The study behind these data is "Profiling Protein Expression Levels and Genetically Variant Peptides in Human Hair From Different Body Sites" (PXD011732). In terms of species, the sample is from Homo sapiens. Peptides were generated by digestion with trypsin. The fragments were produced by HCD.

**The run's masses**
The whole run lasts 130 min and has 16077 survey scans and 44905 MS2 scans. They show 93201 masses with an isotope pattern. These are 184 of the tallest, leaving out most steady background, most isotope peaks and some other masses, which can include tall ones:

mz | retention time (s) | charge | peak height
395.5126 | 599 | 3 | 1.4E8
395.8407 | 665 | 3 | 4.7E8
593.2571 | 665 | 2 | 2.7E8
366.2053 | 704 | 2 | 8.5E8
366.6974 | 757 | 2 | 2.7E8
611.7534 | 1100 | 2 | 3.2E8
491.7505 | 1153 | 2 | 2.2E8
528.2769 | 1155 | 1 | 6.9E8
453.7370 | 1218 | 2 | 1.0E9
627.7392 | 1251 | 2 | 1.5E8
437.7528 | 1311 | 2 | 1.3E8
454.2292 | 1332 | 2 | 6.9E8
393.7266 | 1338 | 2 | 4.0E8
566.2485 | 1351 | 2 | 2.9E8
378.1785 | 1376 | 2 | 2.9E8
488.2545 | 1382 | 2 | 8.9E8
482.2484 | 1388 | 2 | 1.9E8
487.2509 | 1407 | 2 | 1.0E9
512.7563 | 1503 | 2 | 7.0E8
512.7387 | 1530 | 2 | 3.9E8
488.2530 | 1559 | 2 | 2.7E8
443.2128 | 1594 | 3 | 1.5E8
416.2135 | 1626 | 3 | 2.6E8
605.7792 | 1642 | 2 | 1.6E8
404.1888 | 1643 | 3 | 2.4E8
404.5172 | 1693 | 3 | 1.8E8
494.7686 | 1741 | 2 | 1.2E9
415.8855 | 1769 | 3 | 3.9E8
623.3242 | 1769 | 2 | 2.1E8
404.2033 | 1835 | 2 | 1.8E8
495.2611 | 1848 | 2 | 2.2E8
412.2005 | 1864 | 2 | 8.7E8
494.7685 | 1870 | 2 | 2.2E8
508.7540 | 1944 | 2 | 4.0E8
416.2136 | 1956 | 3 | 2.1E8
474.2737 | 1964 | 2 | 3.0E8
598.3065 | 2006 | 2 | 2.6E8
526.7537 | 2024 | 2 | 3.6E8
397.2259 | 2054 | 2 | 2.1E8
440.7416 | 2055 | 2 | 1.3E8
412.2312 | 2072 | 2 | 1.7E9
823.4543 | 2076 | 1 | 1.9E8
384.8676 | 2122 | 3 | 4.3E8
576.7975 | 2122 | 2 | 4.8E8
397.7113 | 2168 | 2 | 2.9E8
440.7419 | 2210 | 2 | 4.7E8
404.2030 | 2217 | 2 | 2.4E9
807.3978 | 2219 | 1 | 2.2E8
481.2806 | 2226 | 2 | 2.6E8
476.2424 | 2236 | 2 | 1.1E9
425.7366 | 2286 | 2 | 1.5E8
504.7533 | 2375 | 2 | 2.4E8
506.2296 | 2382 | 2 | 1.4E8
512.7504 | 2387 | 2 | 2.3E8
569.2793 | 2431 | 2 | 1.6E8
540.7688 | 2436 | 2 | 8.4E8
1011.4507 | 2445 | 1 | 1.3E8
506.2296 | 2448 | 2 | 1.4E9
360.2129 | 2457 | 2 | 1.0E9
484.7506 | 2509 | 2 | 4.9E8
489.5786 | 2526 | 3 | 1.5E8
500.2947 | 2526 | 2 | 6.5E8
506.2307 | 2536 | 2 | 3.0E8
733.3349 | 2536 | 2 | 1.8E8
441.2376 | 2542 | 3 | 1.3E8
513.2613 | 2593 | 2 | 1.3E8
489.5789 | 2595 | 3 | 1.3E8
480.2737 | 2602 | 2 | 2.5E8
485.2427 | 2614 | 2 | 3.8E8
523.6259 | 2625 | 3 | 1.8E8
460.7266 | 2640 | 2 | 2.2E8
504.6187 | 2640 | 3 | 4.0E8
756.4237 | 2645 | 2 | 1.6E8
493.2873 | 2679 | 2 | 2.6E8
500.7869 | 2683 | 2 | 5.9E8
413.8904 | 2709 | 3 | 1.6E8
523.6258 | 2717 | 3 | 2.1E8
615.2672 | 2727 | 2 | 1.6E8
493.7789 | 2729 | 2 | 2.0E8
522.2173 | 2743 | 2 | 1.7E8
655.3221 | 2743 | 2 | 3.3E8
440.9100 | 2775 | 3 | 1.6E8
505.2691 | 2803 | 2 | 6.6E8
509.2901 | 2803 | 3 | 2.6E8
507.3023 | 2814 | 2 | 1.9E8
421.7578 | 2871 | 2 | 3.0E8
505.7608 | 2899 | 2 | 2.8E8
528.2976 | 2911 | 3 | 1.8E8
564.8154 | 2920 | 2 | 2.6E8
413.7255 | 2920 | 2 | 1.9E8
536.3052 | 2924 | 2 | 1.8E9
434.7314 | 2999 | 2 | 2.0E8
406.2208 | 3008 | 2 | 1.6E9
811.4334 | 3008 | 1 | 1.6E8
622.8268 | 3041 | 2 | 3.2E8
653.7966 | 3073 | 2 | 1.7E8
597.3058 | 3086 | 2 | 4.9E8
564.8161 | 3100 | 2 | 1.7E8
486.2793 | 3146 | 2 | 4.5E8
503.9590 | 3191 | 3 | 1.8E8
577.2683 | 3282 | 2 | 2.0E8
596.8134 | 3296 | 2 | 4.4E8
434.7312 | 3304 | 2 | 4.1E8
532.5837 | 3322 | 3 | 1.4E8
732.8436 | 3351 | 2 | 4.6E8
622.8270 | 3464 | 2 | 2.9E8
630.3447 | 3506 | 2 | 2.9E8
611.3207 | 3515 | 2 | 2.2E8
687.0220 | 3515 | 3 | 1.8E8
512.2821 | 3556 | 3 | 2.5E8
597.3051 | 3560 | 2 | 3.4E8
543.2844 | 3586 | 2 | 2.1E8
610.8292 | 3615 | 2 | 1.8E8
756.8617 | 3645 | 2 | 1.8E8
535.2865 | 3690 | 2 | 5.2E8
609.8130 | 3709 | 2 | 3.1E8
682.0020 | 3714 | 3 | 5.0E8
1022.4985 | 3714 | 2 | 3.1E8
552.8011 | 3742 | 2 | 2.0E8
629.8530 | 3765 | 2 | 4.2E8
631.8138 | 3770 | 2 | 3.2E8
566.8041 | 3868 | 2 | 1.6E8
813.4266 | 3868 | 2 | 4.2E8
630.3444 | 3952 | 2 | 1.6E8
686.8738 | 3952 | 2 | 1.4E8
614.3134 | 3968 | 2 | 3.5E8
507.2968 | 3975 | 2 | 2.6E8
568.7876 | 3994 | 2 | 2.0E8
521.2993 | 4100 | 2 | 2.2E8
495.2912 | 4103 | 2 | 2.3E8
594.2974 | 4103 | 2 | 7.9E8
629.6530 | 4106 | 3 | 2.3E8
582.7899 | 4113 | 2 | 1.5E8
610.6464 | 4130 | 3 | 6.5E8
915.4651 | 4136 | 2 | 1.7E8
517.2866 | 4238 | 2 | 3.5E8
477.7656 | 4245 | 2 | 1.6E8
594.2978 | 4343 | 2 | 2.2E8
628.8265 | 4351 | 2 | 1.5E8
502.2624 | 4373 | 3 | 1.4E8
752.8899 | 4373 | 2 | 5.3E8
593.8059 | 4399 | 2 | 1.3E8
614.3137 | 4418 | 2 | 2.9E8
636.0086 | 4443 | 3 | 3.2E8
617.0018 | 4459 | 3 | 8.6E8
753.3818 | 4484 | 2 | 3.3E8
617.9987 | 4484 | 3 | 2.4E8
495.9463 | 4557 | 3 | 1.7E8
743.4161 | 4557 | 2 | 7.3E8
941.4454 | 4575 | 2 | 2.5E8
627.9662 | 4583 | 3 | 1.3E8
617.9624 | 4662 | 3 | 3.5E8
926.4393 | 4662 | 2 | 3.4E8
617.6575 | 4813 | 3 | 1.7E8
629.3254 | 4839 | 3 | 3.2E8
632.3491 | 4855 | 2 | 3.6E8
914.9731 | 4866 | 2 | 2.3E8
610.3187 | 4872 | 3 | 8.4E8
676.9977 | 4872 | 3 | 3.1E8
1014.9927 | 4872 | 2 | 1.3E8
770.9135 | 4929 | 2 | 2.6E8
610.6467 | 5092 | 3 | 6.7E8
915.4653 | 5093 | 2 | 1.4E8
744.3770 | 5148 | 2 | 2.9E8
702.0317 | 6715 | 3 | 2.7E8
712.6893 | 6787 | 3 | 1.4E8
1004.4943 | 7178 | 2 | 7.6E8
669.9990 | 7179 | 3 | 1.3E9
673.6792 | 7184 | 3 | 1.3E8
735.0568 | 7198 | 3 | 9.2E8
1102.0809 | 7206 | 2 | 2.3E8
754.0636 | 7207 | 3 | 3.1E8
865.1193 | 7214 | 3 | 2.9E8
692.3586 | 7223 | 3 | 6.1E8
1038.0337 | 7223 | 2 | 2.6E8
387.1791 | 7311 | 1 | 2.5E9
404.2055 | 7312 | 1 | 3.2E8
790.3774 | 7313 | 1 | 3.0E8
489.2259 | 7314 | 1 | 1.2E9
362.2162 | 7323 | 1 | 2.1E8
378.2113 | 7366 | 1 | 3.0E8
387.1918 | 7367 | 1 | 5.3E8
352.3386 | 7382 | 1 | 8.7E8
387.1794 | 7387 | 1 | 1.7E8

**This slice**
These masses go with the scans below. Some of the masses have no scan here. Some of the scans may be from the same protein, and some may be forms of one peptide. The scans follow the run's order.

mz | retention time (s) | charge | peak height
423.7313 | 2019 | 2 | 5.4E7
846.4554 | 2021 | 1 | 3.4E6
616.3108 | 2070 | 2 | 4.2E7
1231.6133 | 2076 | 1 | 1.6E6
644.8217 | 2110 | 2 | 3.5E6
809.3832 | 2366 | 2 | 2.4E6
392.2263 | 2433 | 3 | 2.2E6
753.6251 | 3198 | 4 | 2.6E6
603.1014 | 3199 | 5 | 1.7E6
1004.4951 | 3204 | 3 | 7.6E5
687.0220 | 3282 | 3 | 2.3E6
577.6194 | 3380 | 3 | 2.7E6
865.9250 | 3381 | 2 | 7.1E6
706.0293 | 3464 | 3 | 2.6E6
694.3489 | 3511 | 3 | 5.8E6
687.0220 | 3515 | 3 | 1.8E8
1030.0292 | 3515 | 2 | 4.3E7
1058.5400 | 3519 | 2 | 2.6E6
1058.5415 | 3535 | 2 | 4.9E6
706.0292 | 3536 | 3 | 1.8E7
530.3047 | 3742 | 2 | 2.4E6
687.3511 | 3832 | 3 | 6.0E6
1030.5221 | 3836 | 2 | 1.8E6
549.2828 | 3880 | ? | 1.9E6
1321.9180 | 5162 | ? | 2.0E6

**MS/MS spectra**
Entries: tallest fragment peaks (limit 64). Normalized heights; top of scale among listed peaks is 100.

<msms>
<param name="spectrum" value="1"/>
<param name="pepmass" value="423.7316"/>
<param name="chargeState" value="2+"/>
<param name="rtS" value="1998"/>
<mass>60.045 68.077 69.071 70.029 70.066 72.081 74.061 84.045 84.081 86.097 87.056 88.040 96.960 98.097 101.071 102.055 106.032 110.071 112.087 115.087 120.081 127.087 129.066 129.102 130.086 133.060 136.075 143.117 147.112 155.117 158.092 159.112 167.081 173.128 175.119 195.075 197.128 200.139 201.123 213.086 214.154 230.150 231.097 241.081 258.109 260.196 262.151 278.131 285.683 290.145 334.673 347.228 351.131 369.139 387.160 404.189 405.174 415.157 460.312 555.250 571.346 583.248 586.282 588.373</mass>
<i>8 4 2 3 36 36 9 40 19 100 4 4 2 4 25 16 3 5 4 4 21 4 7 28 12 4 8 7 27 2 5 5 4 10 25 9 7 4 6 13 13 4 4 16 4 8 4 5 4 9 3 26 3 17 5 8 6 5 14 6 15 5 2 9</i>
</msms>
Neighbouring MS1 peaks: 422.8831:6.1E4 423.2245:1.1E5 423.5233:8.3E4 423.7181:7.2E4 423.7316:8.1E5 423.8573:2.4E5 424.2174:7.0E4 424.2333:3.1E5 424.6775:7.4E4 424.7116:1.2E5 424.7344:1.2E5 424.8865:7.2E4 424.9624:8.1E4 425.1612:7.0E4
Leading candidate: EEQLSLK 99%
Fragment matches:
147.112	y1
260.196	y2
347.228	y3
460.312	y4
588.373	y5
129.102	y1-H2O
130.086	y1-NH3
571.346	y5-NH3
285.683	y5-H2O^2
241.081	b2-H2O
369.139	b3-H2O
102.055	a1
231.097	a2
60.045	imm. S
84.045	imm. E-H2O
84.081	imm. K-NH3
86.097	imm. L/I
101.071	imm. Q

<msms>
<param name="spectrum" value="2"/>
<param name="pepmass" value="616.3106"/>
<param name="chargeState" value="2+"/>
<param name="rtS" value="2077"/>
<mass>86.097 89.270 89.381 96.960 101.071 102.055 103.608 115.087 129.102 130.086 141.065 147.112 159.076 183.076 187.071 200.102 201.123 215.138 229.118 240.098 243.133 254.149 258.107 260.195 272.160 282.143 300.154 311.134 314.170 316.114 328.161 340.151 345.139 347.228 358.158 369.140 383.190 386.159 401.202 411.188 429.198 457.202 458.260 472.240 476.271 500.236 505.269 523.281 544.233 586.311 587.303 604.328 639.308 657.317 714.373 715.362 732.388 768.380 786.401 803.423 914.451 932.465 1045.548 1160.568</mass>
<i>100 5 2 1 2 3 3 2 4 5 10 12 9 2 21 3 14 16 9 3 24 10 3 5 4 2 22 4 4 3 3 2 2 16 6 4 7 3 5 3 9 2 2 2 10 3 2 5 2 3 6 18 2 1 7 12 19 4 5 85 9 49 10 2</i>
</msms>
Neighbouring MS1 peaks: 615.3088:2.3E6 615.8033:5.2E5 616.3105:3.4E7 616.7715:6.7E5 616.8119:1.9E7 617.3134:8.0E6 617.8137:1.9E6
Leading candidate: ADLEAQQESLK 99%
Fragment matches:
147.112	y1
260.195	y2
347.228	y3
476.271	y4
604.328	y5
732.388	y6
803.423	y7
932.465	y8
1045.548	y9
523.281	y9^2
1160.568	y10
187.071	b2
300.154	b3
429.198	b4
500.236	b5
129.102	y1-H2O
130.086	y1-NH3
458.260	y4-H2O
587.303	y5-NH3
714.373	y6-H2O
715.362	y6-NH3
786.401	y7-NH3
914.451	y8-H2O
282.143	b3-H2O
411.188	b4-H2O
159.076	a2
272.160	a3
401.202	a4
472.240	a5
200.102	AQ internal
201.123	SL internal
215.138	LE-CO internal
229.118	DL internal
240.098	QE-H2O internal
243.133	LE internal
258.107	QE internal
314.170	LEA internal
328.161	AQQ internal
340.151	DLE-H2O internal
345.139	QES internal
358.158	DLE internal
457.202	EAQQ internal
86.097	imm. L/I
101.071	imm. Q
102.055	imm. E

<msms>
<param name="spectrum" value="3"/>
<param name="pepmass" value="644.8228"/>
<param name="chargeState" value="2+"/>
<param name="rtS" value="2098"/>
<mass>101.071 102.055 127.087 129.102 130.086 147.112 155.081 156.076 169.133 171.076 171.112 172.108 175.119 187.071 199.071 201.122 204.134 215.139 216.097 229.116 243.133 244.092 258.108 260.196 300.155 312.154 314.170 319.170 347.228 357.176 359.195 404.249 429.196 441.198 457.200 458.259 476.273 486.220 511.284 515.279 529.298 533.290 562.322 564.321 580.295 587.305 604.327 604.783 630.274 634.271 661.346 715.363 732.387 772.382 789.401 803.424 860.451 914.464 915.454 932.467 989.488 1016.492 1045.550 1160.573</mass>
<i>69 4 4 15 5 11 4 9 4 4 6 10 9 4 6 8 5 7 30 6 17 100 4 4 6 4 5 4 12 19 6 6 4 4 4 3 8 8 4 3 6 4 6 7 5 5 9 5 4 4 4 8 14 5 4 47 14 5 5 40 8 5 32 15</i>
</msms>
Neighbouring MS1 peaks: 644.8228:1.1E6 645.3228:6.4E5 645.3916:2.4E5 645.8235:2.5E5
Compared with scan 2, the neutral mass is about 57.02 Da heavier. Recurring here: that scan's y3, y4, y5, y6, y7, y8, y9 and y10. Shifted by that mass: scan 2's b2 to 244.092, b3 to 357.176, b4 to 486.220.
Leading candidate: (+57.02)-ADLEAQQESLK 85% / none of these 15%
Fragment matches:
147.112	y1
260.196	y2
347.228	y3
476.273	y4
604.327	y5
732.387	y6
803.424	y7
932.467	y8
1045.550	y9
1160.573	y10
244.092	b2
357.176	b3
486.220	b4
129.102	y1-H2O
130.086	y1-NH3
458.259	y4-H2O
587.305	y5-NH3
715.363	y6-NH3
914.464	y8-H2O
101.071	a1
216.097	a2
201.122	SL internal
215.139	LE-CO internal
229.116	DL internal
243.133	LE internal
258.108	QE internal
314.170	LEA internal
429.196	DLEA internal
457.200	EAQQ internal
102.055	imm. E

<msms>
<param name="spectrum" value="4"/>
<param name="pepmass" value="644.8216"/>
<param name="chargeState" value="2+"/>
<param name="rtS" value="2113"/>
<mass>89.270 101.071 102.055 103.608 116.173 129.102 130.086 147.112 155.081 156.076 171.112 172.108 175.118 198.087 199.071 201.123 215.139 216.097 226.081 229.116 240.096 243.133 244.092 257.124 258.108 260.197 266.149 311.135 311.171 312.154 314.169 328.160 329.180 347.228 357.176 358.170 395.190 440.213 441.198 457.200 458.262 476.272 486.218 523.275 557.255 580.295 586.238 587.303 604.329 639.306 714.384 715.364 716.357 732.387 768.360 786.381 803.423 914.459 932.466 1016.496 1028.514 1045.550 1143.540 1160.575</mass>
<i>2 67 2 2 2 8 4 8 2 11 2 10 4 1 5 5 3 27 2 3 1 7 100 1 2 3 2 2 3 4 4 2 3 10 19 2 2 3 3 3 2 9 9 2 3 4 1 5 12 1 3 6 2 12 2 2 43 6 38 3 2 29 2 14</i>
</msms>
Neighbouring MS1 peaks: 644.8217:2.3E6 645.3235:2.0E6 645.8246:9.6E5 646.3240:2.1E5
Same precursor as scan 3 and at about the same time. Shared peaks include scan 3's y3, y4, y5, y6, y7, y8, y9 and y10.
Leading candidate: (+57.02)-ADLEAQQESLK 85% / none of these 15%
Fragment matches:
147.112	y1
260.197	y2
347.228	y3
476.272	y4
604.329	y5
732.387	y6
803.423	y7
932.466	y8
1045.550	y9
523.275	y9^2
1160.575	y10
244.092	b2
357.176	b3
486.218	b4
557.255	b5
129.102	y1-H2O
130.086	y1-NH3
458.262	y4-H2O
587.303	y5-NH3
715.364	y6-NH3
914.459	y8-H2O
1028.514	y9-NH3
1143.540	y10-NH3
226.081	b2-H2O
101.071	a1
216.097	a2
329.180	a3
201.123	SL internal
215.139	LE-CO internal
229.116	DL internal
240.096	QE-H2O internal
243.133	LE internal
257.124	QQ internal
258.108	QE internal
314.169	LEA internal
328.160	AQQ internal
457.200	EAQQ internal
102.055	imm. E

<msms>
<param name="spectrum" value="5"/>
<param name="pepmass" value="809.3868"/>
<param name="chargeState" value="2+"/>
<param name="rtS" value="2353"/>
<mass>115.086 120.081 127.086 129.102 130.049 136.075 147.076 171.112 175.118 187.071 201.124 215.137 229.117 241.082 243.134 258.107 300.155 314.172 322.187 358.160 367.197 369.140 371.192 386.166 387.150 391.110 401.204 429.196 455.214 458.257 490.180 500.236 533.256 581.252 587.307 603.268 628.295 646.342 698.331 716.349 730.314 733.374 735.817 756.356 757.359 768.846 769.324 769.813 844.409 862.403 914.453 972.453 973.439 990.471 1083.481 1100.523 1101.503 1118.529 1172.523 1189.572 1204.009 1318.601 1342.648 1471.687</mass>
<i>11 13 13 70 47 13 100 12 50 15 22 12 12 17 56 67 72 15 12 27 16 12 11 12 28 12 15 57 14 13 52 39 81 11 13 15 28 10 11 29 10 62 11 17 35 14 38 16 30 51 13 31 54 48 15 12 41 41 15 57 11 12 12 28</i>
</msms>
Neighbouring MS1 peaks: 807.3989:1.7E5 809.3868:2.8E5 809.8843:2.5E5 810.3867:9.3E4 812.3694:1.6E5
Compared with scan 2, this peptide measures about 386.15 Da heavier. Shared peaks include scan 2's b2, b3, b4 and b5. Moved by the same mass: scan 2's y1 to 533.256 (y4 here), y2 to 646.342 (y5 here), y3 to 733.374 (y6 here), y5 to 990.471 (y8 here), y6 to 1118.529 (y9 here).
Leading candidate: ADLEAQQESLKEEQ 90%
Fragment matches:
147.076	y1
533.256	y4
646.342	y5
733.374	y6
862.403	y7
990.471	y8
1118.529	y9
1189.572	y10
1318.601	y11
716.349	y12^2
187.071	b2
300.155	b3
429.196	b4
500.236	b5
628.295	b6
756.356	b7
1342.648	b12
1471.687	b13
130.049	y1-NH3
258.107	y2-H2O
387.150	y3-H2O
844.409	y7-H2O
972.453	y8-H2O
973.439	y8-NH3
1100.523	y9-H2O
1101.503	y9-NH3
1172.523	y10-NH3
401.204	a4
201.124	SL internal
215.137	LE-CO internal
229.117	DL internal
243.134	LE internal
314.172	LEA internal
358.160	DLE internal
386.166	QQE internal
458.257	ESLK internal

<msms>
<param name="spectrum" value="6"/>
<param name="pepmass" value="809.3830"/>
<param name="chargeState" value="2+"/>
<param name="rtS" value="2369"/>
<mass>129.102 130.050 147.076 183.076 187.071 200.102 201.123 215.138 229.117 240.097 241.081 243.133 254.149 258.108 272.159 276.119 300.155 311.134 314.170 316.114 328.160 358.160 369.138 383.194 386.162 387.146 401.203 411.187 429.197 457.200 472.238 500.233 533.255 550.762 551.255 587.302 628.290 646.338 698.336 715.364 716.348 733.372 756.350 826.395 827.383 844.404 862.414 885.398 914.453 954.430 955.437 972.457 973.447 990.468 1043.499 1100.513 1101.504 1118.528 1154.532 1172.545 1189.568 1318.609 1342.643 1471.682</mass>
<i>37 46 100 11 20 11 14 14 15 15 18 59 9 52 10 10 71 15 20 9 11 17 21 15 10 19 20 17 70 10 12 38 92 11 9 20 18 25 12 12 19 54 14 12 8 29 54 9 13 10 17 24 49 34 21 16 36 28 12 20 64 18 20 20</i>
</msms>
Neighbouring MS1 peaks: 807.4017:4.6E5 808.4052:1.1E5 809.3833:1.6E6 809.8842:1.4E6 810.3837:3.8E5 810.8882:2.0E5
The same precursor as scan 5 and at about the same time. Recurring here: scan 5's y5, y6, y7, y8, y9, y10, y11 and y12^2.
Leading candidate: ADLEAQQESLKEEQ 99%
Fragment matches:
147.076	y1
276.119	y2
533.255	y4
646.338	y5
733.372	y6
862.414	y7
990.468	y8
1118.528	y9
1189.568	y10
1318.609	y11
716.348	y12^2
187.071	b2
300.155	b3
429.197	b4
500.233	b5
628.290	b6
756.350	b7
885.398	b8
1342.643	b12
1471.682	b13
130.050	y1-NH3
258.108	y2-H2O
387.146	y3-H2O
715.364	y6-H2O
844.404	y7-H2O
972.457	y8-H2O
973.447	y8-NH3
1100.513	y9-H2O
1101.504	y9-NH3
550.762	y9-H2O^2
551.255	y9-NH3^2
1172.545	y10-NH3
411.187	b4-H2O
272.159	a3
401.203	a4
472.238	a5
200.102	AQ internal
201.123	SL internal
215.138	LE-CO internal
229.117	DL internal
243.133	LE internal
314.170	LEA internal
328.160	AQQ internal
358.160	DLE internal
457.200	EAQQ internal

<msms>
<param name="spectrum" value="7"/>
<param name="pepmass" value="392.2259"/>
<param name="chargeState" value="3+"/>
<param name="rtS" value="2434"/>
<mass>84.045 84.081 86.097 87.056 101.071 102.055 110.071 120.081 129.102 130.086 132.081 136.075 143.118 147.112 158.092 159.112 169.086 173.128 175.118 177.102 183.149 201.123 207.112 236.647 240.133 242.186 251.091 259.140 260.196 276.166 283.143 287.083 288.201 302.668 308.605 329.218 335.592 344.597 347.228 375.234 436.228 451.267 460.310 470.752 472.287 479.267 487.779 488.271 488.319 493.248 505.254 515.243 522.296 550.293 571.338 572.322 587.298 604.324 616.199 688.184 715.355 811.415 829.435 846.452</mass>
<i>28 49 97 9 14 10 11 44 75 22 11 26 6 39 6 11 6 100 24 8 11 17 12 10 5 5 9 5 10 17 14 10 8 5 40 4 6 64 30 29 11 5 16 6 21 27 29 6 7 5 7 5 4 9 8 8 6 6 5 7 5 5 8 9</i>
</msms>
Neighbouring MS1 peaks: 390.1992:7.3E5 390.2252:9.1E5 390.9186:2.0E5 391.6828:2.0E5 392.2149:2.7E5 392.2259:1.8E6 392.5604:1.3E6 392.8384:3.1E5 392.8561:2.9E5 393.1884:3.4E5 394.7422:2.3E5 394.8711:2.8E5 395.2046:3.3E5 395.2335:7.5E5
Compared with scan 1, the neutral mass is about 328.21 Da heavier. Shared peaks include that scan's y1, y2, y3 and y4.
Leading candidate: SLKEEQLSLK 99%
Fragment matches:
147.112	y1
260.196	y2
347.228	y3
460.310	y4
846.452	y7
487.779	y8^2
201.123	b2
329.218	b3
587.298	b5
715.355	b6
129.102	y1-H2O
130.086	y1-NH3
242.186	y2-H2O
571.338	y5-NH3
829.435	y7-NH3
479.267	y8-NH3^2
811.415	b7-NH3
173.128	a2
515.243	KEEQ internal
84.045	imm. E-H2O
84.081	imm. K-NH3
86.097	imm. L/I
101.071	imm. Q
102.055	imm. E

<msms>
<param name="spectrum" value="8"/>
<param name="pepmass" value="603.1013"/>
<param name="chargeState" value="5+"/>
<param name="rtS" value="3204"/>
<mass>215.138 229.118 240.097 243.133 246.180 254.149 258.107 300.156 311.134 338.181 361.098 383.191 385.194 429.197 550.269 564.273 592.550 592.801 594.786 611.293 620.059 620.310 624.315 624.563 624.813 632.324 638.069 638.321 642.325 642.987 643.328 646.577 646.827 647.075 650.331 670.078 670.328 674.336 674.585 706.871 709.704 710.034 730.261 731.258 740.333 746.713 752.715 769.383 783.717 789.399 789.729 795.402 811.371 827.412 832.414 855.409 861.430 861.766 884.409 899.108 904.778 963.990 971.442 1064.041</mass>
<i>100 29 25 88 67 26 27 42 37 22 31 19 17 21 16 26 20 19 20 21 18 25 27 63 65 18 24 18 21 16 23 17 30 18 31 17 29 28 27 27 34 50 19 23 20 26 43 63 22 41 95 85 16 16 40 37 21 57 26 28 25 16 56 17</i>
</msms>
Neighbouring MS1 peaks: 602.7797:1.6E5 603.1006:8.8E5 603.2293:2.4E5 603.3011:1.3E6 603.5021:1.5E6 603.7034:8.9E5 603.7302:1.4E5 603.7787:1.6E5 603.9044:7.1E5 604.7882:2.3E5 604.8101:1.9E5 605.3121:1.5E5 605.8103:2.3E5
Leading candidate: ADLEAQQESLKEEQLSLKSN(+0.98)HEQEVK 99%
Fragment matches:
246.180	y2
632.324	y5
769.383	y6
385.194	y6^2
884.409	y7
971.442	y8
550.269	y9^2
650.331	y11^2
706.871	y12^2
963.990	y16^2
1064.041	y18^2
709.704	y18^3
752.715	y19^3
795.402	y20^3
861.766	y22^3
904.778	y23^3
300.156	b3
429.197	b4
710.034	b19^3

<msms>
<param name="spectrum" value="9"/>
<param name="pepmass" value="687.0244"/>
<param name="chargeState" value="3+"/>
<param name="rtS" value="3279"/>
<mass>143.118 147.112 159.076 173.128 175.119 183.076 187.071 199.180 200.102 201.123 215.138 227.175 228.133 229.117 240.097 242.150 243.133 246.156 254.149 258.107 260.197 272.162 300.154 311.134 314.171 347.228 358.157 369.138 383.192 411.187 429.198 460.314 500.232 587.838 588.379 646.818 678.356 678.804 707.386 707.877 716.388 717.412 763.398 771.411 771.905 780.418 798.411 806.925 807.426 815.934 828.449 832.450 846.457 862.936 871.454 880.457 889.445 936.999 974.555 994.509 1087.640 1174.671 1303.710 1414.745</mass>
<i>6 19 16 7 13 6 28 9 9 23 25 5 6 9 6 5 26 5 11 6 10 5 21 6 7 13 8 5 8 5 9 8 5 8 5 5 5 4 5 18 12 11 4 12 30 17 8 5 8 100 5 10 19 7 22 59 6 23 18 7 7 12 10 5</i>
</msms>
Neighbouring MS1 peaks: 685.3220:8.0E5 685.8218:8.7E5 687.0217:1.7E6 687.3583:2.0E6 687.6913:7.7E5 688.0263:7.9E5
Against scan 5, this peptide measures about 441.29 Da heavier. Recurring here: that scan's b2, b3, b4 and b5. Shifted by that mass: scan 5's y1 to 588.379 (y5 here), y4 to 974.555 (y8 here), y5 to 1087.640 (y9 here), y6 to 1174.671 (y10 here), y7 to 1303.710 (y11 here).
Leading candidate: ADLEAQQESLKEEQLSLK 99%
Fragment matches:
147.112	y1
260.197	y2
347.228	y3
460.314	y4
588.379	y5
717.412	y6
846.457	y7
974.555	y8
1087.640	y9
1174.671	y10
587.838	y10^2
1303.710	y11
716.388	y12^2
780.418	y13^2
815.934	y14^2
880.457	y15^2
936.999	y16^2
994.509	y17^2
187.071	b2
300.154	b3
429.198	b4
500.232	b5
828.449	y7-H2O
1414.745	y12-NH3
707.386	y12-H2O^2
707.877	y12-NH3^2
771.411	y13-H2O^2
771.905	y13-NH3^2
806.925	y14-H2O^2
807.426	y14-NH3^2
871.454	y15-H2O^2
411.187	b4-H2O
159.076	a2
272.162	a3
173.128	SL-CO internal
200.102	AQ internal
201.123	SL internal
215.138	LE-CO internal
229.117	DL internal
240.097	QE-H2O internal
242.150	QL internal
243.133	LE internal
258.107	QE internal
314.171	LEA internal

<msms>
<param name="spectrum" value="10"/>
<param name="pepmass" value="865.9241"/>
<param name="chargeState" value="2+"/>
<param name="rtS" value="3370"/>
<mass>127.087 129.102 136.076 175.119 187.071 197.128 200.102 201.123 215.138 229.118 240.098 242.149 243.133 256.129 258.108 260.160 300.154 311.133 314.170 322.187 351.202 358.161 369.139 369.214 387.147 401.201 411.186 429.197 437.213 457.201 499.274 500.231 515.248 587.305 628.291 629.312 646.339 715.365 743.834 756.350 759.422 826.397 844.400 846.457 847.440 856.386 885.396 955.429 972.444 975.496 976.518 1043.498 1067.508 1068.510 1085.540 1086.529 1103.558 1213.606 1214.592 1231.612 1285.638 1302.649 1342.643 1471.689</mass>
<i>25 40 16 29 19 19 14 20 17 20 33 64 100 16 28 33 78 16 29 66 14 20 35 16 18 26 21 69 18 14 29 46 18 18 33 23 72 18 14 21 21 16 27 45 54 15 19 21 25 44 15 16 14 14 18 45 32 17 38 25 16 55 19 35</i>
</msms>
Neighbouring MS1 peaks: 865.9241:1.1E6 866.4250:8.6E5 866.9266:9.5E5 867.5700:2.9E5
Relative to scan 5, the neutral mass is about 113.07 Da heavier. The peaks in common include that scan's b2, b3, b4, b5, b6, b7, b12 and b13. Moved by the same mass: that scan's y4 to 646.339 (y5 here), y5 to 759.422 (y6 here), y6 to 846.457 (y7 here), y7 to 975.496 (y8 here), y8 to 1103.558 (y9 here).
Leading candidate: ADLEAQQESLKEEQL 99%
Fragment matches:
260.160	y2
646.339	y5
759.422	y6
846.457	y7
975.496	y8
1103.558	y9
1231.612	y10
1302.649	y11
187.071	b2
300.154	b3
429.197	b4
500.231	b5
628.291	b6
756.350	b7
885.396	b8
1213.606	b11
1342.643	b12
1471.689	b13
242.149	y2-H2O
243.133	y2-NH3
629.312	y5-NH3
1085.540	y9-H2O
1086.529	y9-NH3
1214.592	y10-NH3
411.186	b4-H2O
1067.508	b10-H2O
401.201	a4
200.102	AQ internal
201.123	SL internal
229.118	DL internal
240.098	QE-H2O internal
258.108	QE internal
314.170	LEA internal
358.161	DLE internal
369.139	EEQ-H2O internal
387.147	EEQ internal
457.201	EAQQ internal
515.248	KEEQ internal
1068.510	b10-H2O M+1

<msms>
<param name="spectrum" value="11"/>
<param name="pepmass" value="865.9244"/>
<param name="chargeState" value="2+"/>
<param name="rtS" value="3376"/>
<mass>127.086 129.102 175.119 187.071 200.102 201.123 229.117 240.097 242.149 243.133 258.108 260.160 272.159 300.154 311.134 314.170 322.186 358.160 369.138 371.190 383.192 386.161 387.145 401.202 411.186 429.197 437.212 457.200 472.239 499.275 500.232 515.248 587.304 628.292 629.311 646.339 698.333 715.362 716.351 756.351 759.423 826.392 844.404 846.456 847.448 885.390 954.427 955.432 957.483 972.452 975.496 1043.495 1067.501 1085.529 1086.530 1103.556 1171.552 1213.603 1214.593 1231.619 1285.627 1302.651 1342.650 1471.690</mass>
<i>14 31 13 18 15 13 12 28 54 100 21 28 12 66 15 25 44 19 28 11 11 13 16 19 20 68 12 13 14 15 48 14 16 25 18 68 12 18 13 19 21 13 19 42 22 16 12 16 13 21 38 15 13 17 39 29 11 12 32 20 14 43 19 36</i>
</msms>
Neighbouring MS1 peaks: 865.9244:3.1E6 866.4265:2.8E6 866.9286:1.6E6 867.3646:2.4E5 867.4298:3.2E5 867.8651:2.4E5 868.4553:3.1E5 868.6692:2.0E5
Same precursor as scan 10 and at about the same time. Shared peaks include that scan's y2, y5, y6, y7, y8, y9, y10 and y11.
Leading candidate: ADLEAQQESLKEEQL 99%
Fragment matches:
260.160	y2
646.339	y5
759.423	y6
846.456	y7
975.496	y8
1103.556	y9
1231.619	y10
1302.651	y11
716.351	y12^2
187.071	b2
300.154	b3
429.197	b4
500.232	b5
628.292	b6
756.351	b7
885.390	b8
1213.603	b11
1342.650	b12
1471.690	b13
242.149	y2-H2O
243.133	y2-NH3
371.190	y3-H2O
629.311	y5-NH3
957.483	y8-H2O
1086.530	y9-NH3
1214.593	y10-NH3
1285.627	y11-NH3
411.186	b4-H2O
1067.501	b10-H2O
272.159	a3
401.202	a4
472.239	a5
200.102	AQ internal
201.123	SL internal
229.117	DL internal
240.097	QE-H2O internal
258.108	QE internal
314.170	LEA internal
358.160	DLE internal
457.200	EAQQ internal
515.248	KEEQ internal

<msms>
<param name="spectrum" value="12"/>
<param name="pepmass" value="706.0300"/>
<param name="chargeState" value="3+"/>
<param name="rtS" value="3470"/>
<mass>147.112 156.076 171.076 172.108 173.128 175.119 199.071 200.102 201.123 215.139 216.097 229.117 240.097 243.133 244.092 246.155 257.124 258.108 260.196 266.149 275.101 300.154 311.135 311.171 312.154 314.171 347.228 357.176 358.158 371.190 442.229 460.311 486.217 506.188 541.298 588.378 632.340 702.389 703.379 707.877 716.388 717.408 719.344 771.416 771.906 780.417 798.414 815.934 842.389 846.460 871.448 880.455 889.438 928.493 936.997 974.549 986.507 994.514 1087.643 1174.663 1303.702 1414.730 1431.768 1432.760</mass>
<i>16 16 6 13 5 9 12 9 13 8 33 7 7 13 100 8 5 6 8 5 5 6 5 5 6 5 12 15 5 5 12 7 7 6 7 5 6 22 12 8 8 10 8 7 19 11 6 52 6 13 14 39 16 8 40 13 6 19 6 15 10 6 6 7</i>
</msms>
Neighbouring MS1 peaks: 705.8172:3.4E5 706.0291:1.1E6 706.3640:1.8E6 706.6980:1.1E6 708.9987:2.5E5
Compared with scan 9, this peptide measures about 57.02 Da heavier. Shared peaks include scan 9's y10, y11, y12^2, y13^2, y14^2, y15^2, y16^2 and y17^2. Moved by the same mass: scan 9's b2 to 244.092, b3 to 357.176, b4 to 486.217.
Leading candidate: (+57.02)-ADLEAQQESLKEEQLSLK 75% / AD(+57.02)LEAQQESLKEEQLSLK 10% / none of these 15%
Fragment matches (top candidate):
147.112	y1
260.196	y2
347.228	y3
460.311	y4
717.408	y6
846.460	y7
974.549	y8
1087.643	y9
1174.663	y10
1303.702	y11
1431.768	y12
716.388	y12^2
780.417	y13^2
815.934	y14^2
880.455	y15^2
936.997	y16^2
994.514	y17^2
244.092	b2
357.176	b3
486.217	b4
1414.730	y12-NH3
707.877	y12-NH3^2
771.416	y13-H2O^2
771.906	y13-NH3^2
871.448	y15-H2O^2
928.493	y16-NH3^2
216.097	a2
172.108	AQ-CO internal
173.128	SL-CO internal
200.102	AQ internal
201.123	SL internal
215.139	LE-CO internal
229.117	DL internal
240.097	QE-H2O internal
243.133	LE internal
257.124	QQ internal
258.108	QE internal
314.171	LEA internal
358.158	DLE internal
371.190	EQL internal
442.229	LEAQ internal
1432.760	y12 M+1

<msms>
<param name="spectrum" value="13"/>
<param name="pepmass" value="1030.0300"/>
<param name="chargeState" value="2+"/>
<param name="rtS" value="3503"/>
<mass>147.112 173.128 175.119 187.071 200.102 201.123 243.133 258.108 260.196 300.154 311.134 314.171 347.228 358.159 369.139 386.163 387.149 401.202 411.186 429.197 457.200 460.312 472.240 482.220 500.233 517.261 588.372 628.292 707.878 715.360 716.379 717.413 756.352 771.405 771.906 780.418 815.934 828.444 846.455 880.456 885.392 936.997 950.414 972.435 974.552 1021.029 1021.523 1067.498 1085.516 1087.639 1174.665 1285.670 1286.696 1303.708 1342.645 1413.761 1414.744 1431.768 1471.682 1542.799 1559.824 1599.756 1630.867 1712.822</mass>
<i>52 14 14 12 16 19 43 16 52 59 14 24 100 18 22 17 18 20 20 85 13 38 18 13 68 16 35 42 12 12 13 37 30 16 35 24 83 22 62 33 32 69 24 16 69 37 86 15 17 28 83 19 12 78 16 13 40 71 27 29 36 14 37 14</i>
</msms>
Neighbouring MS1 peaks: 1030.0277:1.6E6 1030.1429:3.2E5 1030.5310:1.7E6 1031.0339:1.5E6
The same neutral mass as scan 9, in a different charge state, but 4 min later. Shared peaks include scan 9's y8, y9, y10, y11, y13^2, y14^2, y15^2 and y16^2.
Leading candidate: ADLEAQQESLKEEQLSLK 99%
Fragment matches:
147.112	y1
260.196	y2
347.228	y3
460.312	y4
588.372	y5
717.413	y6
846.455	y7
974.552	y8
1087.639	y9
1174.665	y10
1303.708	y11
1431.768	y12
1559.824	y13
780.418	y13^2
1630.867	y14
815.934	y14^2
880.456	y15^2
936.997	y16^2
187.071	b2
300.154	b3
429.197	b4
500.233	b5
628.292	b6
756.352	b7
885.392	b8
1085.516	b10
1342.645	b12
1471.682	b13
1599.756	b14
1712.822	b15
828.444	y7-H2O
1413.761	y12-H2O
1414.744	y12-NH3
707.878	y12-NH3^2
1542.799	y13-NH3
771.405	y13-H2O^2
771.906	y13-NH3^2
411.186	b4-H2O
482.220	b5-H2O
1067.498	b10-H2O
401.202	a4
472.240	a5
1021.029	p-H2O^2
1021.523	p-NH3^2
173.128	SL-CO internal
200.102	AQ internal
201.123	SL internal
243.133	LE internal
258.108	QE internal
314.171	LEA internal
358.159	DLE internal
369.139	EEQ-H2O internal
386.163	QQE internal
387.149	EEQ internal
457.200	EAQQ internal

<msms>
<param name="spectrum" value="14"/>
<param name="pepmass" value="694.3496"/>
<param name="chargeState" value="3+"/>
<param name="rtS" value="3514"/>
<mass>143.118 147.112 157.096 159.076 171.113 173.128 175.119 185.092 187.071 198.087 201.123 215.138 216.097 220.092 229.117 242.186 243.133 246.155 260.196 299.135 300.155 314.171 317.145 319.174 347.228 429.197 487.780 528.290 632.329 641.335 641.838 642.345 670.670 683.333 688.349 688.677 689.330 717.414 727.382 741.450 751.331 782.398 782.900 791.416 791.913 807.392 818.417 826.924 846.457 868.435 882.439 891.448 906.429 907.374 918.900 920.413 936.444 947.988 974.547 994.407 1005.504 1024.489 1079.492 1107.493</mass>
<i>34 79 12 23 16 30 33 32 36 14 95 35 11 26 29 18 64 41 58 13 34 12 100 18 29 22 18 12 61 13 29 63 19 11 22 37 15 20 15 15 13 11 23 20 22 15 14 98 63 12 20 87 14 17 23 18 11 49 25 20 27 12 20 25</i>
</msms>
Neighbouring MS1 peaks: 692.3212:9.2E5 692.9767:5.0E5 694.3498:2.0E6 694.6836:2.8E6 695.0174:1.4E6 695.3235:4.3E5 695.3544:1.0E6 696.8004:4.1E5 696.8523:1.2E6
Relative to scan 9, this peptide measures about 21.98 Da heavier. Shared peaks include scan 9's b3, b4, y1, y2, y3, y6, y7 and y8. Moved by the same mass, divided by the ion's charge: that scan's y12^2 to 727.382, y13^2 to 791.416, y14^2 to 826.924, y15^2 to 891.448, y16^2 to 947.988.
Leading candidate: ADLEAQQESLKEEQLSLK and a sodium ion in place of a proton (+21.982 Da), position not fixed by the fragments 90%
Fragment matches:
147.112	y1
260.196	y2
347.228	y3
717.414	y6
846.457	y7
974.547	y8
487.780	y8^2
727.382	y12^2
791.416	y13^2
826.924	y14^2
891.448	y15^2
947.988	y16^2
632.329	y16^3
1005.504	y17^2
670.670	y17^3
187.071	b2
300.155	b3
429.197	b4
907.374	b8
994.407	b9
1107.493	b10
242.186	y2-H2O
782.398	y13-H2O^2
782.900	y13-NH3^2
818.417	y14-NH3^2
882.439	y15-H2O^2
159.076	a2
1079.492	a10
688.349	p-H2O^3
688.677	p-NH3^3
173.128	SL-CO internal
201.123	SL internal
215.138	LE-CO internal
229.117	DL internal
243.133	LE internal
314.171	LEA internal
791.913	y13^2 M+1

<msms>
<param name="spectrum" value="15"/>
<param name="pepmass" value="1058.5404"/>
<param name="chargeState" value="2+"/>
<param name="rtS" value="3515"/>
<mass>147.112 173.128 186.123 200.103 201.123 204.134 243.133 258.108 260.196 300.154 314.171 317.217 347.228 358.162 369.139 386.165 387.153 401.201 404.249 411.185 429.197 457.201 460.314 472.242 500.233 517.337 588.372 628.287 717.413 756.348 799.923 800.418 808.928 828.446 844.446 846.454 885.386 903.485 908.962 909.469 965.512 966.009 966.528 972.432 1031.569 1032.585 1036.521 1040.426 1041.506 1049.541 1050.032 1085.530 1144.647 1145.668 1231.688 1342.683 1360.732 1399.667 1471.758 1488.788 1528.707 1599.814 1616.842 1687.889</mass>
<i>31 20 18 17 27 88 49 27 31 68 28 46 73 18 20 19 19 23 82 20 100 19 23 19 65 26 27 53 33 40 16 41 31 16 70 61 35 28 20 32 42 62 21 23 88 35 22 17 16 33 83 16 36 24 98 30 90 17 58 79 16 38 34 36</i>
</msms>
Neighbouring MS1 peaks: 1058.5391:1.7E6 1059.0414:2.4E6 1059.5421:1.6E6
Compared with scan 9, the neutral mass is about 57.01 Da heavier. Shared peaks include that scan's b5, y1, y2, y3, y4, y5, y6 and y7. Shifted by that mass, divided by the ion's charge: scan 9's y8 to 1031.569, y9 to 1144.647, y10 to 1231.688, y11 to 1360.732, y13^2 to 808.928.
Leading candidate: ADLEAQQESLK(+57.02)EEQLSLK 70% / none of these 30%
Fragment matches:
147.112	y1
260.196	y2
347.228	y3
460.314	y4
588.372	y5
717.413	y6
846.454	y7
1031.569	y8
1144.647	y9
1231.688	y10
1360.732	y11
1488.788	y12
1616.842	y13
808.928	y13^2
1687.889	y14
844.446	y14^2
908.962	y15^2
965.512	y16^2
300.154	b3
429.197	b4
500.233	b5
628.287	b6
756.348	b7
885.386	b8
972.432	b9
1399.667	b12
1528.707	b13
828.446	y7-H2O
1471.758	y12-NH3
1599.814	y13-NH3
799.923	y13-H2O^2
800.418	y13-NH3^2
411.185	b4-H2O
401.201	a4
472.242	a5
1049.541	p-H2O^2
1050.032	p-NH3^2
173.128	SL-CO internal
200.103	AQ internal
201.123	SL internal
243.133	LE internal
258.108	QE internal
314.171	LEA internal
358.162	DLE internal
369.139	EEQ-H2O internal
386.165	QQE internal
387.153	EEQ internal
457.201	EAQQ internal
909.469	y15^2 M+1
966.009	y16^2 M+1

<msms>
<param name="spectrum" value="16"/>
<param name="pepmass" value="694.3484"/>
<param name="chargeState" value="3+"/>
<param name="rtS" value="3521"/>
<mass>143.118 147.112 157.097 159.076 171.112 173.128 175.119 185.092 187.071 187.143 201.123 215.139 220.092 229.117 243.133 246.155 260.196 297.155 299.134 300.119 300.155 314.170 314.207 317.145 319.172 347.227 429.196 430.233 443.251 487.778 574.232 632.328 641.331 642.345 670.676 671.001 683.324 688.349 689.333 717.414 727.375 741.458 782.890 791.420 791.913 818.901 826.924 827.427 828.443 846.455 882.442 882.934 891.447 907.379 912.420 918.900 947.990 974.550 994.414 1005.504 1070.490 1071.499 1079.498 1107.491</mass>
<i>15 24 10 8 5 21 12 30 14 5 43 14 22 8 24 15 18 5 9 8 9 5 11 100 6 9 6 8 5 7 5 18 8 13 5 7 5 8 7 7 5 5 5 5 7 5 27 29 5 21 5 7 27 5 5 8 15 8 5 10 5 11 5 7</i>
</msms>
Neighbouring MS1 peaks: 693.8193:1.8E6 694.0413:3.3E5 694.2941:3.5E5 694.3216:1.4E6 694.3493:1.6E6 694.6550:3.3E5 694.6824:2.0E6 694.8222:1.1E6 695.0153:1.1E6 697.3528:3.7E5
The same precursor as scan 14 and at about the same time. Recurring here: that scan's y8, y8^2, y12^2, y14^2, y15^2, y16^2, y16^3 and y17^2.
Leading candidate: ADLEAQQESLKEEQLSLK plus a sodium ion in place of a proton (+21.982 Da), site not determined 90%
Fragment matches:
147.112	y1
260.196	y2
347.227	y3
717.414	y6
846.455	y7
974.550	y8
487.778	y8^2
727.375	y12^2
826.924	y14^2
891.447	y15^2
947.990	y16^2
632.328	y16^3
1005.504	y17^2
187.071	b2
300.155	b3
429.196	b4
907.379	b8
994.414	b9
1107.491	b10
828.443	y7-H2O
782.890	y13-NH3^2
882.442	y15-H2O^2
882.934	y15-NH3^2
159.076	a2
1079.498	a10
688.349	p-H2O^3
314.170	LEA internal
314.207	LSL internal
827.427	y14^2 M+1

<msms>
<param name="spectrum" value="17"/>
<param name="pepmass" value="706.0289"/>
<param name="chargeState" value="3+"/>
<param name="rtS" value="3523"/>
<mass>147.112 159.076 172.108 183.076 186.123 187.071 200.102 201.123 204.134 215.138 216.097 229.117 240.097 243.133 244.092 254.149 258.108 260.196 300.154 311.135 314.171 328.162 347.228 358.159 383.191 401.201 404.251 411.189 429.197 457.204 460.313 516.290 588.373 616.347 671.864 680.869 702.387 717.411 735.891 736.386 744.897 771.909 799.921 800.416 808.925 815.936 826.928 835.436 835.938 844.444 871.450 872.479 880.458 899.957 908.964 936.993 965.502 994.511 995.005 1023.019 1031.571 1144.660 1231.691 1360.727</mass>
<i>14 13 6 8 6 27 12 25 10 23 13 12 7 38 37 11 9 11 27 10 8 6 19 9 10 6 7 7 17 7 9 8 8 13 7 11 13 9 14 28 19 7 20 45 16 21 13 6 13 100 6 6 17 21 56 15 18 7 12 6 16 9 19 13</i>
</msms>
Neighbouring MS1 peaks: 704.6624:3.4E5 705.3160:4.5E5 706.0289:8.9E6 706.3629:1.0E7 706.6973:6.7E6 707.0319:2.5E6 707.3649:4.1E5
Leading candidate: ADLEAQQESLKE(+57.02)EQLSLK 35% / ADLEAQQESLK(+57.02)EEQLSLK 35% / none of these 30%
Fragment matches (top candidate):
147.112	y1
260.196	y2
347.228	y3
460.313	y4
588.373	y5
717.411	y6
1031.571	y8
516.290	y8^2
1144.660	y9
1231.691	y10
616.347	y10^2
1360.727	y11
680.869	y11^2
744.897	y12^2
808.925	y13^2
844.444	y14^2
908.964	y15^2
965.502	y16^2
1023.019	y17^2
187.071	b2
300.154	b3
429.197	b4
671.864	y11-H2O^2
735.891	y12-H2O^2
736.386	y12-NH3^2
799.921	y13-H2O^2
800.416	y13-NH3^2
835.436	y14-H2O^2
835.938	y14-NH3^2
899.957	y15-H2O^2
411.189	b4-H2O
159.076	a2
401.201	a4
172.108	AQ-CO internal
200.102	AQ internal
201.123	SL internal
215.138	LE-CO internal
229.117	DL internal
240.097	QE-H2O internal
243.133	LE internal
258.108	QE internal
314.171	LEA internal
328.162	AQQ internal
358.159	DLE internal
457.204	EAQQ internal

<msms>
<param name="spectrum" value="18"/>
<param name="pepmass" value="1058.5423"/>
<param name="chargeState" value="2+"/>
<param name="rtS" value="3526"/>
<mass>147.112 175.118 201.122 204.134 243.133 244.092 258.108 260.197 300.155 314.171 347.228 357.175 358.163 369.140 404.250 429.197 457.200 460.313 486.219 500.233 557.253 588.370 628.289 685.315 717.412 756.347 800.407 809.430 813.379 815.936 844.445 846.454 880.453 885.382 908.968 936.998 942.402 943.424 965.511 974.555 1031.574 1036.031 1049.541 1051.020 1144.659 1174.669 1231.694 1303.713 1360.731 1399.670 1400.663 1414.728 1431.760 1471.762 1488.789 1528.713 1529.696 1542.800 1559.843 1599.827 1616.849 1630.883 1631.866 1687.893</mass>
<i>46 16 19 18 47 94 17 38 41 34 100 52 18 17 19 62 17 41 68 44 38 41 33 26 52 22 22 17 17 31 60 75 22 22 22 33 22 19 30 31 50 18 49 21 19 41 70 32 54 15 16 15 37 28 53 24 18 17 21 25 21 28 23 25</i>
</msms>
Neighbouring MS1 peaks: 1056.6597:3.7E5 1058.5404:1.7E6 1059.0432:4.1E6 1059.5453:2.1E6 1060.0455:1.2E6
Relative to scan 9, this peptide measures about 57.02 Da heavier. Recurring here: scan 9's b5, y1, y2, y3, y4, y5, y6 and y7. Shifted by that mass, divided by the ion's charge: that scan's y8 to 1031.574, y9 to 1144.659, y10 to 1231.694, y11 to 1360.731, y14^2 to 844.445.
Leading candidate: ADLEAQQESLK(+57.02)EEQLSLK 60% / (+57.02)-ADLEAQQESLKEEQLSLK 5% / none of these 35%
Fragment matches (top candidate):
147.112	y1
260.197	y2
347.228	y3
460.313	y4
588.370	y5
717.412	y6
846.454	y7
1031.574	y8
1144.659	y9
1231.694	y10
1360.731	y11
1488.789	y12
1616.849	y13
1687.893	y14
844.445	y14^2
908.968	y15^2
965.511	y16^2
300.155	b3
429.197	b4
500.233	b5
628.289	b6
756.347	b7
1399.670	b12
1528.713	b13
1471.762	y12-NH3
1599.827	y13-NH3
800.407	y13-NH3^2
1049.541	p-H2O^2
201.122	SL internal
243.133	LE internal
258.108	QE internal
314.171	LEA internal
358.163	DLE internal
457.200	EAQQ internal
1400.663	b12 M+1

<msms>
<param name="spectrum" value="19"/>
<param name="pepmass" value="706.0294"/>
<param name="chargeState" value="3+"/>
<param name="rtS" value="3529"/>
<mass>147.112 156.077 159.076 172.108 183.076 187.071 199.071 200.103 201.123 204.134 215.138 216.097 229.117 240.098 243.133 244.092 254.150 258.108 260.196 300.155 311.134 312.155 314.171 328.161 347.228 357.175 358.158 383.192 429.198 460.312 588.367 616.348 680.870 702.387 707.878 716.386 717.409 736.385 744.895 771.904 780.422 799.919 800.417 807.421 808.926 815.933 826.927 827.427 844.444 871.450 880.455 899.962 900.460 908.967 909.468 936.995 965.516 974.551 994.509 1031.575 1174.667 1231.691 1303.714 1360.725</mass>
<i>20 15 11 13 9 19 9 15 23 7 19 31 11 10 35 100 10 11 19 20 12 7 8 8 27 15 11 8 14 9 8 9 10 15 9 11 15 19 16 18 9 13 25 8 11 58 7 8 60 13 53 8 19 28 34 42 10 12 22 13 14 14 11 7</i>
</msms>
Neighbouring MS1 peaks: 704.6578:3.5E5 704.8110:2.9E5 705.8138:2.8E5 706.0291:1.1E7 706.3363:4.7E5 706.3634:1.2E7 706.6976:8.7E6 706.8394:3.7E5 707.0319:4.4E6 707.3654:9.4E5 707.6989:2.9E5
Leading candidate: none found

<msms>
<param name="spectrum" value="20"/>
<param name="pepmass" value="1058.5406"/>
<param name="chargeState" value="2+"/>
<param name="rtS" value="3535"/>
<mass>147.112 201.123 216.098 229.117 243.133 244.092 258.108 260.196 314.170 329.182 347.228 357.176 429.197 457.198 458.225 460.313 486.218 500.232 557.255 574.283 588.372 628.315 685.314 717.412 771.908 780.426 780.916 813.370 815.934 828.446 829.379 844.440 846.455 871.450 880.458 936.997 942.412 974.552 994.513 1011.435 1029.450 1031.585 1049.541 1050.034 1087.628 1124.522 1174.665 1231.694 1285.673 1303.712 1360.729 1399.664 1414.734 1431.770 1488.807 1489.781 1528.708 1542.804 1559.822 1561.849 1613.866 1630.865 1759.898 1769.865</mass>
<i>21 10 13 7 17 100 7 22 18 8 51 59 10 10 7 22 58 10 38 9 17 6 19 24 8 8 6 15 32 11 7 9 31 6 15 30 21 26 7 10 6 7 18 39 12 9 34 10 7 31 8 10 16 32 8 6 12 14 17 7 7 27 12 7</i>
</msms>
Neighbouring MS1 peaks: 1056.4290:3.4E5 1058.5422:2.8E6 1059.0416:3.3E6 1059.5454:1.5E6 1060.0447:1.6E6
Compared with scan 9, this peptide measures about 57.02 Da heavier. Recurring here: scan 9's y8, y9, y10, y11, y14^2, y15^2, y16^2 and y17^2. Moved by the same mass: that scan's b2 to 244.092, b3 to 357.176, b4 to 486.218, b5 to 557.255.
Leading candidate: (+57.02)-ADLEAQQESLKEEQLSLK 90%
Fragment matches:
147.112	y1
260.196	y2
347.228	y3
460.313	y4
588.372	y5
717.412	y6
846.455	y7
974.552	y8
1087.628	y9
1174.665	y10
1303.712	y11
1431.770	y12
1559.822	y13
1630.865	y14
815.934	y14^2
1759.898	y15
880.458	y15^2
936.997	y16^2
994.513	y17^2
244.092	b2
357.176	b3
486.218	b4
557.255	b5
685.314	b6
813.370	b7
942.412	b8
1029.450	b9
1399.664	b12
1528.708	b13
1769.865	b15
828.446	y7-H2O
1414.734	y12-NH3
1542.804	y13-NH3
771.908	y13-NH3^2
871.450	y15-H2O^2
1011.435	b9-H2O
1124.522	b10-H2O
216.098	a2
329.182	a3
458.225	a4
1049.541	p-H2O^2
1050.034	p-NH3^2
201.123	SL internal
229.117	DL internal
243.133	LE internal
258.108	QE internal
314.170	LEA internal
429.197	DLEA internal
500.232	EEQL internal

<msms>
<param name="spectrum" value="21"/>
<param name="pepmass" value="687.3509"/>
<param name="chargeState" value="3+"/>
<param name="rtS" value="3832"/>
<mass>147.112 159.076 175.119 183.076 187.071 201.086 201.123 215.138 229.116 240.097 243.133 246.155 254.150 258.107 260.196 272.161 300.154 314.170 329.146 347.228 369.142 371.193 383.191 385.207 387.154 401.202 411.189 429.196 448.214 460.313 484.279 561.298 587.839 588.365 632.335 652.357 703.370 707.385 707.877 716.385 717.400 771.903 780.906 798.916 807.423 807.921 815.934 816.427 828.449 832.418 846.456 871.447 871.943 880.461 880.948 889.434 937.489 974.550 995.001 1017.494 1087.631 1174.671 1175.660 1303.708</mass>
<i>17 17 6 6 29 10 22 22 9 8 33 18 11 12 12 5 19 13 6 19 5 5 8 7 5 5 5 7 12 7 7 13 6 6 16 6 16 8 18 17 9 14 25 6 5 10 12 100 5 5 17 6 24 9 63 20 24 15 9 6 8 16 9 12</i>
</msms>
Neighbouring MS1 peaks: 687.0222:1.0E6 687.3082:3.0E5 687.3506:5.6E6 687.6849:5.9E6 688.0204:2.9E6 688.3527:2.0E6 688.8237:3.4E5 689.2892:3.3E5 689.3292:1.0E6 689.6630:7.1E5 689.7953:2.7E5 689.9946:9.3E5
Compared with scan 9, the neutral mass is about 0.98 Da heavier. Recurring here: that scan's y5, y7, y8, y9, y10, y10^2, y11 and y12^2. Shifted by that mass, divided by the ion's charge: scan 9's y13^2 to 780.906, y14^2 to 816.427, y15^2 to 880.948, y16^2 to 937.489, y17^2 to 995.001.
Leading candidate: ADLEAQ(+0.98)QESLKEEQLSLK 90% / ADLEAQQ(+0.98)ESLKEEQLSLK 10%
Fragment matches (top candidate):
147.112	y1
260.196	y2
347.228	y3
460.313	y4
588.365	y5
846.456	y7
974.550	y8
1087.631	y9
1174.671	y10
587.839	y10^2
1303.708	y11
652.357	y11^2
716.385	y12^2
780.906	y13^2
816.427	y14^2
880.948	y15^2
937.489	y16^2
995.001	y17^2
187.071	b2
300.154	b3
429.196	b4
828.449	y7-H2O
707.385	y12-H2O^2
707.877	y12-NH3^2
771.903	y13-H2O^2
807.423	y14-H2O^2
871.943	y15-H2O^2
411.189	b4-H2O
159.076	a2
272.161	a3
401.202	a4
183.076	EA-H2O internal
201.086	EA internal
201.123	SL internal
215.138	LE-CO internal
229.116	DL internal
243.133	LE internal
258.107	Q(+0.98)Q internal
314.170	LEA internal
329.146	AQ(+0.98)Q internal
371.193	EQL internal
807.921	y14-H2O^2 M+1

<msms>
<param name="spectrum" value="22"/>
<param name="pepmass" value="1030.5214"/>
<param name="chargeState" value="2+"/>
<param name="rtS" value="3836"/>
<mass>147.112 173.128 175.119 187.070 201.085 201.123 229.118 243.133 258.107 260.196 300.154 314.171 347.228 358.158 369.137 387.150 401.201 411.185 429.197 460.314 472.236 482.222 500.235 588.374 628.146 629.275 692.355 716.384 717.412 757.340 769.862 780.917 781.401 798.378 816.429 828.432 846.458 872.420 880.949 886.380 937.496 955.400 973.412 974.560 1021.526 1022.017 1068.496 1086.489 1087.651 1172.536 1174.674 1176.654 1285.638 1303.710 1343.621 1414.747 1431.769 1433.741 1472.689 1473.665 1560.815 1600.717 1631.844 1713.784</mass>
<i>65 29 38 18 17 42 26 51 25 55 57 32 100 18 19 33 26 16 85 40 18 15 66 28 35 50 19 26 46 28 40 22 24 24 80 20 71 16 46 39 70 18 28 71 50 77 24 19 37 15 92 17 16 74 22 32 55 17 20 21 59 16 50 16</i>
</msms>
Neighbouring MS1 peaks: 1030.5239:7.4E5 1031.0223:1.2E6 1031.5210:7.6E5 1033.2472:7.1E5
Same neutral mass as scan 21, at another charge and at about the same time. The peaks in common include that scan's y9, y10, y11, y12^2, y13^2, y14^2, y15^2 and y16^2.
Leading candidate: ADLEAQ(+0.98)QESLKEEQLSLK 99%
Fragment matches:
147.112	y1
260.196	y2
347.228	y3
460.314	y4
588.374	y5
717.412	y6
846.458	y7
974.560	y8
1087.651	y9
1174.674	y10
1303.710	y11
1431.769	y12
716.384	y12^2
1560.815	y13
780.917	y13^2
1631.844	y14
816.429	y14^2
880.949	y15^2
937.496	y16^2
187.070	b2
300.154	b3
429.197	b4
500.235	b5
629.275	b6
757.340	b7
886.380	b8
973.412	b9
1086.489	b10
1343.621	b12
1472.689	b13
1600.717	b14
1713.784	b15
828.432	y7-H2O
1414.747	y12-NH3
872.420	y15-NH3^2
411.185	b4-H2O
482.222	b5-H2O
955.400	b9-H2O
1068.496	b10-H2O
401.201	a4
1021.526	p-H2O^2
1022.017	p-NH3^2
173.128	SL-CO internal
201.123	SL internal
229.118	DL internal
243.133	LE internal
258.107	Q(+0.98)Q internal
314.171	LEA internal
369.137	Q(+0.98)QE-H2O internal
387.150	Q(+0.98)QE internal

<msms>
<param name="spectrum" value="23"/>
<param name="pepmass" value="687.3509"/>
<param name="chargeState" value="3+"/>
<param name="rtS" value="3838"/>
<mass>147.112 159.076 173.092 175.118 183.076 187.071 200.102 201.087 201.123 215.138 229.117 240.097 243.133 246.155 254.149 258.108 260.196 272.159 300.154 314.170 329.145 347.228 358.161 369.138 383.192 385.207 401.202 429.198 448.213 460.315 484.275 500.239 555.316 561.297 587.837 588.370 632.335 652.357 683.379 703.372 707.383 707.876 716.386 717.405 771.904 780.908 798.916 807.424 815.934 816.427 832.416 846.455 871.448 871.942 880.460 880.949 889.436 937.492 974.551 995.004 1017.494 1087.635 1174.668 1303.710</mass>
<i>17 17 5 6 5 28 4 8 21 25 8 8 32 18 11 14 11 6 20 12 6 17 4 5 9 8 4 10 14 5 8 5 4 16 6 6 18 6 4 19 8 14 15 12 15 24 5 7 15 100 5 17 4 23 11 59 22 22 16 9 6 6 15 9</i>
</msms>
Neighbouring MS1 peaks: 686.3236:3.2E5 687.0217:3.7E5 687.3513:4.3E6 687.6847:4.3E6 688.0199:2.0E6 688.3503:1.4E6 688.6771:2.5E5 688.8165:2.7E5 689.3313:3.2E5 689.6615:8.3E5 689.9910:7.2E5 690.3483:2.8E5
The same precursor as scan 21 and at about the same time. Recurring here: scan 21's y11, y11^2, y12^2, y13^2, y14^2, y15^2, y16^2 and y17^2.
Leading candidate: ADLEAQ(+0.98)QESLKEEQLSLK 85% / ADLEAQQ(+0.98)ESLKEEQLSLK 10%
Fragment matches (top candidate):
147.112	y1
260.196	y2
347.228	y3
460.315	y4
588.370	y5
846.455	y7
974.551	y8
1087.635	y9
1174.668	y10
587.837	y10^2
1303.710	y11
652.357	y11^2
716.386	y12^2
780.908	y13^2
816.427	y14^2
880.949	y15^2
937.492	y16^2
995.004	y17^2
187.071	b2
300.154	b3
429.198	b4
500.239	b5
707.383	y12-H2O^2
707.876	y12-NH3^2
771.904	y13-H2O^2
807.424	y14-H2O^2
871.942	y15-H2O^2
159.076	a2
272.159	a3
401.202	a4
173.092	EA-CO internal
183.076	EA-H2O internal
201.087	EA internal
201.123	SL internal
215.138	LE-CO internal
229.117	DL internal
243.133	LE internal
258.108	Q(+0.98)Q internal
314.170	LEA internal
329.145	AQ(+0.98)Q internal
358.161	DLE internal

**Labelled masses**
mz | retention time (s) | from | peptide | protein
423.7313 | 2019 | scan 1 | EEQLSLK | KRT38 (or a close relative)
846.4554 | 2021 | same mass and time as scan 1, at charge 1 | EEQLSLK | KRT38 (or a close relative)
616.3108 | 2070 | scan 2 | ADLEAQQESLK | KRT38 (or a close relative)
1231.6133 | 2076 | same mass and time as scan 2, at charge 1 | ADLEAQQESLK | KRT38 (or a close relative)
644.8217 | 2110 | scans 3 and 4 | (+57.02)-ADLEAQQESLK | KRT38 (or a close relative)
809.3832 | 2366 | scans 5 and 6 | ADLEAQQESLKEEQ | KRT38 (or a close relative)
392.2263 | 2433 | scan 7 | SLKEEQLSLK | KRT38 (or a close relative)
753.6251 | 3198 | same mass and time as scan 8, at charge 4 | ADLEAQQESLKEEQLSLKSN(+0.98)HEQEVK | KRT38 (or a close relative)
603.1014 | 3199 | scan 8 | ADLEAQQESLKEEQLSLKSN(+0.98)HEQEVK | KRT38 (or a close relative)
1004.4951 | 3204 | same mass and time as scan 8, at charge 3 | ADLEAQQESLKEEQLSLKSN(+0.98)HEQEVK | KRT38 (or a close relative)
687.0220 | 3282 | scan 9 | ADLEAQQESLKEEQLSLK | KRT38 (or a close relative)
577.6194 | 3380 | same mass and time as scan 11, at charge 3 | ADLEAQQESLKEEQL | KRT38 (or a close relative)
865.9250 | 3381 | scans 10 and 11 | ADLEAQQESLKEEQL | KRT38 (or a close relative)
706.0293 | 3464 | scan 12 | (+57.02)-ADLEAQQESLKEEQLSLK (site uncertain) | KRT38 (or a close relative)
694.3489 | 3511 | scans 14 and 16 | ADLEAQQESLKEEQLSLK, carrying a sodium ion in place of a proton (+21.982 Da) at an undetermined site | KRT38 (or a close relative)
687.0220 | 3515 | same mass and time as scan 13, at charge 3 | ADLEAQQESLKEEQLSLK | KRT38 (or a close relative)
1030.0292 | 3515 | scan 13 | ADLEAQQESLKEEQLSLK | KRT38 (or a close relative)
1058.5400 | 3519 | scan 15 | ADLEAQQESLK(+57.02)EEQLSLK (uncertain) | KRT38 (or a close relative), if the peptide is right
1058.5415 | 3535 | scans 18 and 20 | (+57.02)-ADLEAQQESLKEEQLSLK | KRT38 (or a close relative)
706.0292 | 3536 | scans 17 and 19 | ADLEAQQESLKE(+57.02)EQLSLK (only a guess) | KRT38 (or a close relative), if the peptide is right
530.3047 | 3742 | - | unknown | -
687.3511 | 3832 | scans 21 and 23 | ADLEAQ(+0.98)QESLKEEQLSLK (site uncertain) | KRT38 (or a close relative)
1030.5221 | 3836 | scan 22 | ADLEAQ(+0.98)QESLKEEQLSLK | KRT38 (or a close relative)
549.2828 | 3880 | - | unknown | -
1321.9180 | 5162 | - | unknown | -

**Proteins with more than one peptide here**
- Scans 1, 2, 3, 4, 5, 6, 7, 8, 9, 10, 11, 12, 13, 14, 16, 20, 21, 22 and 23: 7 peptides of Keratin, type I cuticular Ha8 (KRT38, O76015). These scans cover residues 222-247 of its 456 residues. Each could also come from a close relative. Scans 15, 17 and 18 may belong here too.